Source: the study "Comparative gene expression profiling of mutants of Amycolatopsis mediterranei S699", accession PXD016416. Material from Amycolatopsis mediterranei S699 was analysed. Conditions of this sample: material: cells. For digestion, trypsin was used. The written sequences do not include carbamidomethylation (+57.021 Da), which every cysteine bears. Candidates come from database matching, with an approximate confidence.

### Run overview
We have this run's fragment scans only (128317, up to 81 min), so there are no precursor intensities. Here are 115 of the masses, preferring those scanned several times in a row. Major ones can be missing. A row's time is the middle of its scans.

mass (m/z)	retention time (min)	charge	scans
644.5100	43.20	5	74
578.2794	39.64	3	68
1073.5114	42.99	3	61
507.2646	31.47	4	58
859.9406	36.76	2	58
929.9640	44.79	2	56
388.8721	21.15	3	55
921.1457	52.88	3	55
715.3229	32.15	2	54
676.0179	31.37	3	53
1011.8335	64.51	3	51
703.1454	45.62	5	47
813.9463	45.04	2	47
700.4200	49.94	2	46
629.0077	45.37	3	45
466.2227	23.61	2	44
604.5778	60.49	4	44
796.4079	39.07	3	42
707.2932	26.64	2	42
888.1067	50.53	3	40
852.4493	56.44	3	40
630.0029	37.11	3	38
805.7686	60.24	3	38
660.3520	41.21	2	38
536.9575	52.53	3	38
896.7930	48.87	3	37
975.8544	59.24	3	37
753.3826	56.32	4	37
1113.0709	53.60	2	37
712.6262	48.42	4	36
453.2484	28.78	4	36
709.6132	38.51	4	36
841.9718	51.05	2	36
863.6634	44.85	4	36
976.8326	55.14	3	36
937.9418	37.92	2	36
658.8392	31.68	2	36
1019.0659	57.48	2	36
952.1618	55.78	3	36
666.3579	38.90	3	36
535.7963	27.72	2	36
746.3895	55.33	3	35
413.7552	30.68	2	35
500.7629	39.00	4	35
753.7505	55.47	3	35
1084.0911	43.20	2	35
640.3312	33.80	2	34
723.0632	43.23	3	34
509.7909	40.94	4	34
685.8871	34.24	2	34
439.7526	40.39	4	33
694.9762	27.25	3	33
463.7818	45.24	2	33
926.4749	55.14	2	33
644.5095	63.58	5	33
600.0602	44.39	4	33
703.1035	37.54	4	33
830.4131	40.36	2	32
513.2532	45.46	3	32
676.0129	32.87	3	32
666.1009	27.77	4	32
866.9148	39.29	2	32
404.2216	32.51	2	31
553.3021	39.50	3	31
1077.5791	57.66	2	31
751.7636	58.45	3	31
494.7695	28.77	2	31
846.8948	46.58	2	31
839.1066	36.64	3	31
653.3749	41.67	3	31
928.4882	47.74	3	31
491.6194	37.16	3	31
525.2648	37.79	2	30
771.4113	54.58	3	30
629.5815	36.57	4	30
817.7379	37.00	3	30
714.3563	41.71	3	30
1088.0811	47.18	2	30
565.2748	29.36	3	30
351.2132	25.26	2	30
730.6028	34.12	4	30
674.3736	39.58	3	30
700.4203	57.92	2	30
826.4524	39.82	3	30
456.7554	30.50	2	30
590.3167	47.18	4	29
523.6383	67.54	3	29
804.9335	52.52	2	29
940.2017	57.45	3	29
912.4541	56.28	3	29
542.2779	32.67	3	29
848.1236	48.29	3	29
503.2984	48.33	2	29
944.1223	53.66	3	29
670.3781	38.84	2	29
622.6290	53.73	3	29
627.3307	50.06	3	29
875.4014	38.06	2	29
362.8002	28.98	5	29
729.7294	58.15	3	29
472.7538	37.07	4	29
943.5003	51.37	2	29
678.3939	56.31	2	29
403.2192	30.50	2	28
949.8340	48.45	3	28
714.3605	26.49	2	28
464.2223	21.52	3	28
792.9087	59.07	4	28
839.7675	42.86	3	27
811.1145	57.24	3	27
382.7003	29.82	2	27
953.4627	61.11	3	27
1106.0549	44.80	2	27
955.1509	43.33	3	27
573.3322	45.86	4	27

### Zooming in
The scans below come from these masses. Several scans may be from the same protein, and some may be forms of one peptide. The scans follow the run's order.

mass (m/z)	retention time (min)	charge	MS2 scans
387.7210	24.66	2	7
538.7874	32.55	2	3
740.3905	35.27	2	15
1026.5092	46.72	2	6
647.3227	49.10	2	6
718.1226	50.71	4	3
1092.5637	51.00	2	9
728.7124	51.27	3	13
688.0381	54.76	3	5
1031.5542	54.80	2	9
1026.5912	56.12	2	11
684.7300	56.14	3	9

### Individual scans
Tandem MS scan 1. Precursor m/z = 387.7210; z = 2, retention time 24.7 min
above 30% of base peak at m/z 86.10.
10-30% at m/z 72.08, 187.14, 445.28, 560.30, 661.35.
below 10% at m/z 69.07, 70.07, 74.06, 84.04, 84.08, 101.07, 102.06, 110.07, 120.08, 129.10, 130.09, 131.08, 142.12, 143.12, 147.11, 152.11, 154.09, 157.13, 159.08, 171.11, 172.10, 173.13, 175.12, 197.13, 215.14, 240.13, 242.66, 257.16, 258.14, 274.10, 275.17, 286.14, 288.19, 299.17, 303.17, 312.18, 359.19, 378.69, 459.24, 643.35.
Ranked matches:
  ITDGLQK [firm]
Peak annotations: 74.06 = T immonium, 84.04 = Q-17 immonium, 84.08 = K-17 immonium, 86.10 = L/I immonium, 101.07 = Q immonium, 129.10 = y1-18, 130.09 = y1-17, 143.12 = internal GL-28, 147.11 = y1, 171.11 = internal GL, 187.14 = a2, 197.13 = b2-18, 215.14 = b2, 257.16 = y2-18, 258.14 = y2-17, 274.10 = internal TDG, 275.17 = y2, 286.14 = internal DGL, 299.17 = internal GLQ, 445.28 = y4, 560.30 = y5, 643.35 = y6-18, 661.35 = y6

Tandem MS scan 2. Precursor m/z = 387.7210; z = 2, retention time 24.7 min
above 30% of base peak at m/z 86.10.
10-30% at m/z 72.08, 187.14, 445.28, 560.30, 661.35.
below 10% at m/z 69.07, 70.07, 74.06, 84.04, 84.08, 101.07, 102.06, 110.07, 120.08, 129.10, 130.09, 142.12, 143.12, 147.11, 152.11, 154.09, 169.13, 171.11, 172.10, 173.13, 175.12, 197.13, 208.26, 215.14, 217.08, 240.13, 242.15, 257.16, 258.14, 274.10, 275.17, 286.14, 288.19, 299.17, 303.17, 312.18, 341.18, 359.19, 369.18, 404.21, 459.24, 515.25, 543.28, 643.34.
The same precursor as scan 1 and at about the same time. Recurring here: scan 1's b2, y1, y2, y4, y5 and y6.
Ranked matches:
  ITDGLQK [firm]
Peak annotations: 74.06 = T immonium, 84.04 = Q-17 immonium, 84.08 = K-17 immonium, 86.10 = L/I immonium, 101.07 = Q immonium, 129.10 = y1-18, 130.09 = y1-17, 143.12 = internal GL-28, 147.11 = y1, 171.11 = internal GL, 187.14 = a2, 197.13 = b2-18, 215.14 = b2, 217.08 = internal TD, 242.15 = internal LQ, 257.16 = y2-18, 258.14 = y2-17, 274.10 = internal TDG, 275.17 = y2, 286.14 = internal DGL, 299.17 = internal GLQ, 369.18 = b4-18, 445.28 = y4, 543.28 = y5-17, 560.30 = y5, 643.34 = y6-18, 661.35 = y6

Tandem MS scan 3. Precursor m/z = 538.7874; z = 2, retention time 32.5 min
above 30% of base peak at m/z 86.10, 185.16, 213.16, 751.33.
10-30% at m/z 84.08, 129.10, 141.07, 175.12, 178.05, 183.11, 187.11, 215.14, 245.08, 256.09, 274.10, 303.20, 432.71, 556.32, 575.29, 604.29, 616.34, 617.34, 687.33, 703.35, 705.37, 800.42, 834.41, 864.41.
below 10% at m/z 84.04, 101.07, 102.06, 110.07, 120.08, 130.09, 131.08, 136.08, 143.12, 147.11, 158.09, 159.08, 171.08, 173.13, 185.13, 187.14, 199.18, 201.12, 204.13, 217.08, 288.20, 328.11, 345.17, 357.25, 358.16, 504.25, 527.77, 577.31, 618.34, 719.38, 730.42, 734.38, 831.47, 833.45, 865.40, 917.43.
Ranked matches:
  VLIM[+15.9949]GEDVGK [firm]
Peak annotations: 84.04 = E-18 immonium, 84.08 = K-17 immonium, 86.10 = L/I immonium, 102.06 = E immonium, 129.10 = y1-18, 130.09 = y1-17, 147.11 = y1, 185.16 = a2, 187.11 = y2-17, 204.13 = y2, 213.16 = b2, 303.20 = y3, 432.71 = y8^2, 604.29 = y6, 687.33 = y7-64, 751.33 = y7, 800.42 = y8-64, 864.41 = y8

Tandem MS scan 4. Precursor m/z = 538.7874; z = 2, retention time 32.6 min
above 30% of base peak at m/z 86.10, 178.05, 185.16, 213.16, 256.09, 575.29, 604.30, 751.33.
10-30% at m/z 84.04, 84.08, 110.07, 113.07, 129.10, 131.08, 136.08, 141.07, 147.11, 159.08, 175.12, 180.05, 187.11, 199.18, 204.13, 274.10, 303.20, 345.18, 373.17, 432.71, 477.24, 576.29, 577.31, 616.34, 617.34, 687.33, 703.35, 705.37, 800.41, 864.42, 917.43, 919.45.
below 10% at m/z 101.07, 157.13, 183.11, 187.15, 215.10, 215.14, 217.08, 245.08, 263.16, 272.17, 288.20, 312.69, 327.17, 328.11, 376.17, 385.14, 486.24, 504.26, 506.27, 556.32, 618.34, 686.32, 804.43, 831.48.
Same precursor as scan 3 and at about the same time. Shared peaks include that scan's b2, y1, y2, y3, y6, y7, y8 and y8^2.
Ranked matches:
  VLIM[+15.9949]GEDVGK [firm]
Peak annotations: 84.04 = E-18 immonium, 84.08 = K-17 immonium, 86.10 = L/I immonium, 129.10 = y1-18, 147.11 = y1, 185.16 = a2, 187.11 = y2-17, 204.13 = y2, 213.16 = b2, 303.20 = y3, 376.17 = y7^2, 432.71 = y8^2, 604.30 = y6, 687.33 = y7-64, 751.33 = y7, 800.41 = y8-64, 864.42 = y8

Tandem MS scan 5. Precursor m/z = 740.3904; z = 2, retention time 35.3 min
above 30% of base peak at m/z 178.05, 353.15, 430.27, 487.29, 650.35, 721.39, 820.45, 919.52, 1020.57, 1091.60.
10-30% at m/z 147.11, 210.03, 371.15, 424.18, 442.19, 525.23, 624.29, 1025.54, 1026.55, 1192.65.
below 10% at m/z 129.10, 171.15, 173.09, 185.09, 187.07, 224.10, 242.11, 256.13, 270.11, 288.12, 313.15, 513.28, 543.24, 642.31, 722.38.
Ranked matches:
  EGTTATVVAYGPSVK [firm]
Peak annotations: 129.10 = y1-18, 147.11 = y1, 173.09 = internal TA, 185.09 = internal PS, 187.07 = b2, 224.10 = internal GPS-18, 242.11 = internal GPS, 270.11 = b3-18, 288.12 = b3, 371.15 = b4-18, 430.27 = y4, 442.19 = b5-18, 487.29 = y5, 543.24 = b6-18, 642.31 = b7-18, 650.35 = y6, 721.39 = y7, 820.45 = y8, 919.52 = y9, 1020.57 = y10, 1091.60 = y11, 1192.65 = y12

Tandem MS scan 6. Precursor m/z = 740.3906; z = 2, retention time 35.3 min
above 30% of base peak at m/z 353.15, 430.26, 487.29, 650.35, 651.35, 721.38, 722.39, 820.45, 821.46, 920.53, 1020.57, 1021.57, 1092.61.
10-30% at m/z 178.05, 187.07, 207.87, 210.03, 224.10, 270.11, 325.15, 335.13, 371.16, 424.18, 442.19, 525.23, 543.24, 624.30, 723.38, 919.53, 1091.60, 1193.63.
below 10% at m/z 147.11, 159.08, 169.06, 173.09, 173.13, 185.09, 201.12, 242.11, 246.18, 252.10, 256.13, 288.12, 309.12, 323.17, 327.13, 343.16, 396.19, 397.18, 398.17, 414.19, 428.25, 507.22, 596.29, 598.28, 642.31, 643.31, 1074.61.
Same precursor as scan 5 and at about the same time. The peaks in common include scan 5's y4, y5, y6, y7, y8, y9, y10 and y11.
Ranked matches:
  EGTTATVVAYGPSVK [firm]
Peak annotations: 147.11 = y1, 159.08 = a2, 169.06 = b2-18, 187.07 = b2, 224.10 = internal GPS-18, 242.11 = internal GPS, 246.18 = y2, 270.11 = b3-18, 288.12 = b3, 371.16 = b4-18, 430.26 = y4, 442.19 = b5-18, 487.29 = y5, 543.24 = b6-18, 642.31 = b7-18, 650.35 = y6, 721.38 = y7, 820.45 = y8, 919.53 = y9, 1020.57 = y10, 1091.60 = y11

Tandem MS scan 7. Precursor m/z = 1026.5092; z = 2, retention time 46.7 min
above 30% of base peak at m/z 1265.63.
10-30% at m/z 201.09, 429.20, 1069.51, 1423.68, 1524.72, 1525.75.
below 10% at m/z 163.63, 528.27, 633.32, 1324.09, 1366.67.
Ranked matches:
  AEIDVTGTPVSCFSSQVVR [good]
Peak annotations: 201.09 = b2, 429.20 = b4, 528.27 = b5, 633.32 = y11^2, 1069.51 = y9, 1265.63 = y11, 1366.67 = y12, 1423.68 = y13

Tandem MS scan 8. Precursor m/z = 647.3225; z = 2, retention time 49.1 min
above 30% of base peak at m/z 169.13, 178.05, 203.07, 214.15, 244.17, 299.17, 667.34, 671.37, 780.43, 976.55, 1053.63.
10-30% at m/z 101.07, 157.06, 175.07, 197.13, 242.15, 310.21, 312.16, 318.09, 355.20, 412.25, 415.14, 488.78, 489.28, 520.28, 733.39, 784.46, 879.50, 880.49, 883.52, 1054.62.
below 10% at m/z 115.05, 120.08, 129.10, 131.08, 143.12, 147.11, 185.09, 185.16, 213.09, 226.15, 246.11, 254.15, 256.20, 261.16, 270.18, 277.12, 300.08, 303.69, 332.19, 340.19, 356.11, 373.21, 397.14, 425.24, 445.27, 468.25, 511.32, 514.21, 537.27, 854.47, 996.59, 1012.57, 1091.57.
Ranked matches:
  SDDPVLFFEPK [firm]
Peak annotations: 120.08 = F immonium, 129.10 = y1-18, 147.11 = y1, 175.07 = a2, 203.07 = b2, 226.15 = y2-18, 244.17 = y2, 300.08 = b3-18, 310.21 = internal PVL, 312.16 = internal DPV, 318.09 = b3, 355.20 = y3-18, 373.21 = y3, 397.14 = b4-18, 415.14 = b4, 425.24 = internal DPVL, 488.78 = y8^2, 489.28 = y8^2 13C, 514.21 = b5, 520.28 = y4, 537.27 = internal LFFE, 667.34 = y5, 733.39 = internal PVLFFE, 780.43 = y6, 879.50 = y7, 976.55 = y8, 1091.57 = y9

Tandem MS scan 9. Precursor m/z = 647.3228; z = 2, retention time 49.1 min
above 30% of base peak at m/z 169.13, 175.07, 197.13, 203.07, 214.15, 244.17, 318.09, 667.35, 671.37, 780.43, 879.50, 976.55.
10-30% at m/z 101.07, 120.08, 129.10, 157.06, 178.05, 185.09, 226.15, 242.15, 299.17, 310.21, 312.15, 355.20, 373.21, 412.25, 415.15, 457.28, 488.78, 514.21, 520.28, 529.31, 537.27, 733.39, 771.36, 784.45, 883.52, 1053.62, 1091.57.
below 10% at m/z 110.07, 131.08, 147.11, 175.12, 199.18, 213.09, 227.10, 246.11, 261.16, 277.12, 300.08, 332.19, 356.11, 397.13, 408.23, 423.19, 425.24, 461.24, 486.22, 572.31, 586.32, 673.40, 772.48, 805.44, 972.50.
The same precursor as scan 8 and at about the same time. The peaks in common include scan 8's y3, y4, y5, y6, y7, y8, y8^2 and y9.
Ranked matches:
  SDDPVLFFEPK [firm]
Peak annotations: 120.08 = F immonium, 129.10 = y1-18, 147.11 = y1, 169.13 = internal PV-28, 175.07 = a2, 185.09 = internal DP-28, 197.13 = internal PV, 203.07 = b2, 213.09 = internal DP, 226.15 = y2-18, 227.10 = internal EP, 244.17 = y2, 261.16 = internal LF, 277.12 = internal FE, 300.08 = b3-18, 310.21 = internal PVL, 312.15 = internal DPV, 318.09 = b3, 355.20 = y3-18, 373.21 = y3, 397.13 = b4-18, 408.23 = internal LFF, 415.15 = b4, 425.24 = internal DPVL, 457.28 = internal PVLF, 486.22 = a5, 488.78 = y8^2, 514.21 = b5, 520.28 = y4, 537.27 = internal LFFE, 667.35 = y5, 733.39 = internal PVLFFE, 780.43 = y6, 879.50 = y7, 976.55 = y8, 1091.57 = y9

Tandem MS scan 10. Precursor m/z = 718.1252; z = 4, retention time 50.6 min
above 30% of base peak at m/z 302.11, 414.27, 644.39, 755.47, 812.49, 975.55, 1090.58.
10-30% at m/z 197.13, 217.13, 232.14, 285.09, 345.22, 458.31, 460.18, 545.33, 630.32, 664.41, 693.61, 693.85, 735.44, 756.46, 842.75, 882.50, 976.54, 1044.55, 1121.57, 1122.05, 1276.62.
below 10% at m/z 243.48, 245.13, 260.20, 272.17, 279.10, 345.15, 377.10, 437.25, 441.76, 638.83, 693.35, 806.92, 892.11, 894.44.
Ranked matches:
  VPFGGGIGAVEHHSESPESLFAHIPGLK [good]
Peak annotations: 197.13 = b2, 260.20 = y2, 414.27 = y4, 441.76 = y8^2, 664.41 = y6, 693.35 = y27^4, 693.61 = y27^4 13C, 735.44 = y7, 842.75 = y25^3, 882.50 = y8, 1121.57 = b12
Probable second peptide in the scan: SAWDYGPLGVELK/2 at m/z 717.87, with 345.15 = b3, 460.18 = b4, 545.33 = y5, 755.47 = y7, 812.49 = y8, 975.55 = y9, 1090.58 = y10

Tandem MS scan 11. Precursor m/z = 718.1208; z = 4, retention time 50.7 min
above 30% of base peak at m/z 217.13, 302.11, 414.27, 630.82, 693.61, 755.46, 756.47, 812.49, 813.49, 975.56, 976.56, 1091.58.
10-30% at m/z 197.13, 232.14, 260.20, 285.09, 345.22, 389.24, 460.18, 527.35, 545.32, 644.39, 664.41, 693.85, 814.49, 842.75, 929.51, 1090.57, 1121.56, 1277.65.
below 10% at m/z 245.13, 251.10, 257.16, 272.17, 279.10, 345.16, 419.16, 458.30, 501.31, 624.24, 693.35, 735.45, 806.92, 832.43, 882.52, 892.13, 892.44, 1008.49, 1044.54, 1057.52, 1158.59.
The same precursor as scan 10 and at about the same time. Shared peaks include scan 10's b2, b12, y2, y4, y6, y7, y8 and y25^3.
Ranked matches:
  VPFGGGIGAVEHHSESPESLFAHIPGLK [good]
Peak annotations: 197.13 = b2, 260.20 = y2, 414.27 = y4, 527.35 = y5, 664.41 = y6, 735.45 = y7, 842.75 = y25^3, 882.52 = y8, 1057.52 = y19^2, 1121.56 = b12
Probable second peptide in the scan: SAWDYGPLGVELK/2 at m/z 717.87, with 345.16 = b3, 389.24 = y3, 460.18 = b4, 545.32 = y5, 755.46 = y7, 1090.57 = y10

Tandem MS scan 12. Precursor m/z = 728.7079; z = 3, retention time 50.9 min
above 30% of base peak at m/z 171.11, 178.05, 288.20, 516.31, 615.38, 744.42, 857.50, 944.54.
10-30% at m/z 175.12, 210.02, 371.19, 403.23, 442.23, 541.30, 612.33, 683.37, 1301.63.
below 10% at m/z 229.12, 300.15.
Ranked matches:
  VALDAAAAAEDGGQSLEVIDLR [firm]
Peak annotations: 171.11 = b2, 175.12 = y1, 229.12 = internal LD, 288.20 = y2, 300.15 = internal ALD, 371.19 = internal ALDA, 403.23 = y3, 516.31 = y4, 541.30 = b6, 612.33 = b7, 615.38 = y5, 683.37 = b8, 744.42 = y6, 857.50 = y7, 944.54 = y8

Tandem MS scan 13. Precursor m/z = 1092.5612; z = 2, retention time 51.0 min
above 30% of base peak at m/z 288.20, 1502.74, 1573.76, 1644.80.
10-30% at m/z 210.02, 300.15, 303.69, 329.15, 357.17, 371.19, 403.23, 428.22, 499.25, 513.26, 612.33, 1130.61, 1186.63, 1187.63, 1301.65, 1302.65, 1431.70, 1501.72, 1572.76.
Same neutral mass as scan 12, in a different charge state and at about the same time. Shared peaks include that scan's b7, y2 and y3.
Ranked matches:
  VALDAAAAAEDGGQSLEVIDLR [tentative]
Peak annotations: 288.20 = y2, 300.15 = internal ALD, 371.19 = internal ALDA, 403.23 = y3, 612.33 = b7, 1186.63 = y11, 1301.65 = y12, 1302.65 = y12 13C, 1501.72 = y14, 1572.76 = y15

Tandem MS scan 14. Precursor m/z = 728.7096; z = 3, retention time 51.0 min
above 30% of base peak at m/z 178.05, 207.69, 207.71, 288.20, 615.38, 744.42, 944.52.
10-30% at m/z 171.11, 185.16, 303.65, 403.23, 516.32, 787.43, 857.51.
The same precursor as scan 12 and at about the same time. The peaks in common include that scan's b2, y2, y3, y4, y5, y6, y7 and y8.
Ranked matches:
  VALDAAAAAEDGGQSLEVIDLR [good]
Peak annotations: 171.11 = b2, 288.20 = y2, 403.23 = y3, 516.32 = y4, 615.38 = y5, 744.42 = y6, 857.51 = y7, 944.52 = y8

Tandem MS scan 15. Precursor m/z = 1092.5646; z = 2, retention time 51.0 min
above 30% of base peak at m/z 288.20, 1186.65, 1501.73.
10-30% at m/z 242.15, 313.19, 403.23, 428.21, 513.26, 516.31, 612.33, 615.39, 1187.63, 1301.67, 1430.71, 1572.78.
The same neutral mass as scan 14, at another charge and at about the same time. Recurring here: that scan's y2, y3, y4 and y5.
Ranked matches:
  VALDAAAAAEDGGQSLEVIDLR [good]
Peak annotations: 288.20 = y2, 403.23 = y3, 516.31 = y4, 612.33 = b7, 615.39 = y5, 1186.65 = y11, 1301.67 = y12, 1430.71 = y13, 1501.73 = y14, 1572.78 = y15

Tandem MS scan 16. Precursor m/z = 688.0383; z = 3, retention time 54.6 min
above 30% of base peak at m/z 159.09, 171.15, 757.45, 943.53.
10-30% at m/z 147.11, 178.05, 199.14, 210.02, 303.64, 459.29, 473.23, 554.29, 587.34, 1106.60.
Ranked matches:
  VVSISNAVDAYWGIQQAIK [good]
Peak annotations: 147.11 = y1, 159.09 = W immonium, 171.15 = a2, 199.14 = b2, 459.29 = y4, 587.34 = y5, 757.45 = y7, 943.53 = y8, 1106.60 = y9

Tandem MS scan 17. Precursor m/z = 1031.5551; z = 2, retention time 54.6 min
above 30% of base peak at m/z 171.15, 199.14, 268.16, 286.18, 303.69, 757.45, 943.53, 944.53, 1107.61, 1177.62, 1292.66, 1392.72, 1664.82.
The same neutral mass as scan 16, in a different charge state and at about the same time. Shared peaks include scan 16's b2, y7 and y8.
Ranked matches:
  VVSISNAVDAYWGIQQAIK [good]
Peak annotations: 171.15 = a2, 199.14 = b2, 268.16 = b3-18, 286.18 = b3, 757.45 = y7, 943.53 = y8, 1177.62 = y10, 1292.66 = y11

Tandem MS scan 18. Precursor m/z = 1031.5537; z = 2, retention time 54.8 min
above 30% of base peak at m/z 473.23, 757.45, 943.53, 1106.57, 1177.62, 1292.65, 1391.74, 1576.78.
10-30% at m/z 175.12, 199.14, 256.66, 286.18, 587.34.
The same neutral mass as scan 16, at another charge and at about the same time. Recurring here: scan 16's b2, y5, y7 and y8.
Ranked matches:
  VVSISNAVDAYWGIQQAIK [firm]
Peak annotations: 199.14 = b2, 286.18 = b3, 587.34 = y5, 757.45 = y7, 943.53 = y8, 1106.57 = y9, 1177.62 = y10, 1292.65 = y11, 1391.74 = y12, 1576.78 = y14

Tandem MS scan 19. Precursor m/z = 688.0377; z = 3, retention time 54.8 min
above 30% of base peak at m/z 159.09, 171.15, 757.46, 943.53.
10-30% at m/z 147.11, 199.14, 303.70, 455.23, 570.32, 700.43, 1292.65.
The same neutral mass as scan 18, in a different charge state and at about the same time. The peaks in common include scan 18's b2, y7, y8 and y11.
Ranked matches:
  VVSISNAVDAYWGIQQAIK [good]
Peak annotations: 147.11 = y1, 159.09 = W immonium, 171.15 = a2, 199.14 = b2, 570.32 = y5-17, 700.43 = y6, 757.46 = y7, 943.53 = y8, 1292.65 = y11

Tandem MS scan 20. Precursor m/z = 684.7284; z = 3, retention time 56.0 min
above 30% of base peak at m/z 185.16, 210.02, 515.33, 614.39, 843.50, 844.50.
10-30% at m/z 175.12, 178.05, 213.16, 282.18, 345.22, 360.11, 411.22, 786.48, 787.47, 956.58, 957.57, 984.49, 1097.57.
Ranked matches:
  VLDTPLAESGIIGTAVGLAVR [good]
Peak annotations: 175.12 = y1, 185.16 = a2, 213.16 = b2, 282.18 = internal PLA, 345.22 = y3, 411.22 = b4-18, 515.33 = y5, 614.39 = y6, 786.48 = y8, 843.50 = y9, 956.58 = y10

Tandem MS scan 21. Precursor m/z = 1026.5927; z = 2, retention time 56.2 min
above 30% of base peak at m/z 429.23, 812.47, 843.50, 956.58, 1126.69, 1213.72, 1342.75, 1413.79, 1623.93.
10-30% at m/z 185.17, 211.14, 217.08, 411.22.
Ranked matches:
  VLDTPLAESGIIGTAVGLAVR [good]
Peak annotations: 185.17 = a2, 211.14 = internal PL, 411.22 = b4-18, 429.23 = b4, 812.47 = y17^2, 843.50 = y9, 956.58 = y10, 1126.69 = y12, 1213.72 = y13, 1342.75 = y14, 1413.79 = y15, 1623.93 = y17

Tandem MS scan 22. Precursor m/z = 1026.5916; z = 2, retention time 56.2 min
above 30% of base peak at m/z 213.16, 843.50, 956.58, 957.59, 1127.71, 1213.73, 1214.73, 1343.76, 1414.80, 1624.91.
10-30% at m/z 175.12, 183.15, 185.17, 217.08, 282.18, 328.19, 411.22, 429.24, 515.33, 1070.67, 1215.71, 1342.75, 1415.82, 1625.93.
Same precursor as scan 21 and at about the same time. Shared peaks include scan 21's b4, y9, y10, y13 and y14.
Ranked matches:
  VLDTPLAESGIIGTAVGLAVR [good]
Peak annotations: 175.12 = y1, 185.17 = a2, 213.16 = b2, 217.08 = internal DT, 282.18 = internal PLA, 328.19 = b3, 411.22 = b4-18, 429.24 = b4, 515.33 = y5, 843.50 = y9, 956.58 = y10, 1213.73 = y13, 1342.75 = y14

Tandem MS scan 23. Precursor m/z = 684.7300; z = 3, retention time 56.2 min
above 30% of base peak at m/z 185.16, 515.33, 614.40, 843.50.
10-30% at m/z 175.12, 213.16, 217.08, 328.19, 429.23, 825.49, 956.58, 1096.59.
The same neutral mass as scan 22, in a different charge state and at about the same time. Shared peaks include that scan's b2, b3, b4, y1, y5, y9 and y10.
Ranked matches:
  VLDTPLAESGIIGTAVGLAVR [good]
Peak annotations: 175.12 = y1, 185.16 = a2, 213.16 = b2, 217.08 = internal DT, 328.19 = b3, 429.23 = b4, 515.33 = y5, 614.40 = y6, 825.49 = y9-18, 843.50 = y9, 956.58 = y10, 1096.59 = b11

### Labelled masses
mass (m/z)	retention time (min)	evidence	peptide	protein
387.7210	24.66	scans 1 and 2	ITDGLQK	Pyruvate dehydrogenase E1 component subunit beta (A0A9R0UE81)
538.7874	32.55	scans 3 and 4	VLIM[+15.9949]GEDVGK	Pyruvate dehydrogenase E1 component subunit beta (A0A9R0UE81)
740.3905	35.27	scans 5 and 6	EGTTATVVAYGPSVK	Pyruvate dehydrogenase E1 component subunit beta (A0A9R0UE81)
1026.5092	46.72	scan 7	AEIDVTGTPVSCFSSQVVR	Pyruvate dehydrogenase E1 component subunit beta (A0A9R0UE81)
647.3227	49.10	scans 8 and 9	SDDPVLFFEPK	Pyruvate dehydrogenase E1 component subunit beta (A0A9R0UE81)
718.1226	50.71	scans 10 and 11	VPFGGGIGAVEHHSESPESLFAHIPGLK	Pyruvate dehydrogenase E1 component subunit beta (A0A9R0UE81)
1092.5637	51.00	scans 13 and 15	VALDAAAAAEDGGQSLEVIDLR	Pyruvate dehydrogenase E1 component subunit beta (A0A9R0UE81)
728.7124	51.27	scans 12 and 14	VALDAAAAAEDGGQSLEVIDLR	Pyruvate dehydrogenase E1 component subunit beta (A0A9R0UE81)
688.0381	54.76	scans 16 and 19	VVSISNAVDAYWGIQQAIK	Pyruvate dehydrogenase E1 component subunit beta (A0A9R0UE81)
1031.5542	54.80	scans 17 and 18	VVSISNAVDAYWGIQQAIK	Pyruvate dehydrogenase E1 component subunit beta (A0A9R0UE81)
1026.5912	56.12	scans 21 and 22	VLDTPLAESGIIGTAVGLAVR	Pyruvate dehydrogenase E1 component subunit beta (A0A9R0UE81)
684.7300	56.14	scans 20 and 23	VLDTPLAESGIIGTAVGLAVR	Pyruvate dehydrogenase E1 component subunit beta (A0A9R0UE81)

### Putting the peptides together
- Scans 1, 2, 3, 4, 5, 6, 7, 8, 9, 10, 11, 12, 14, 15, 16, 17, 18, 19, 20, 21, 22 and 23: 9 peptides of Pyruvate dehydrogenase E1 component subunit beta (RAM_47270, A0A9R0UE81). These scans cover residues 27-36, 43-49, 56-76, 120-177 and 187-242 of its 330 residues. Scan 13 may belong here too.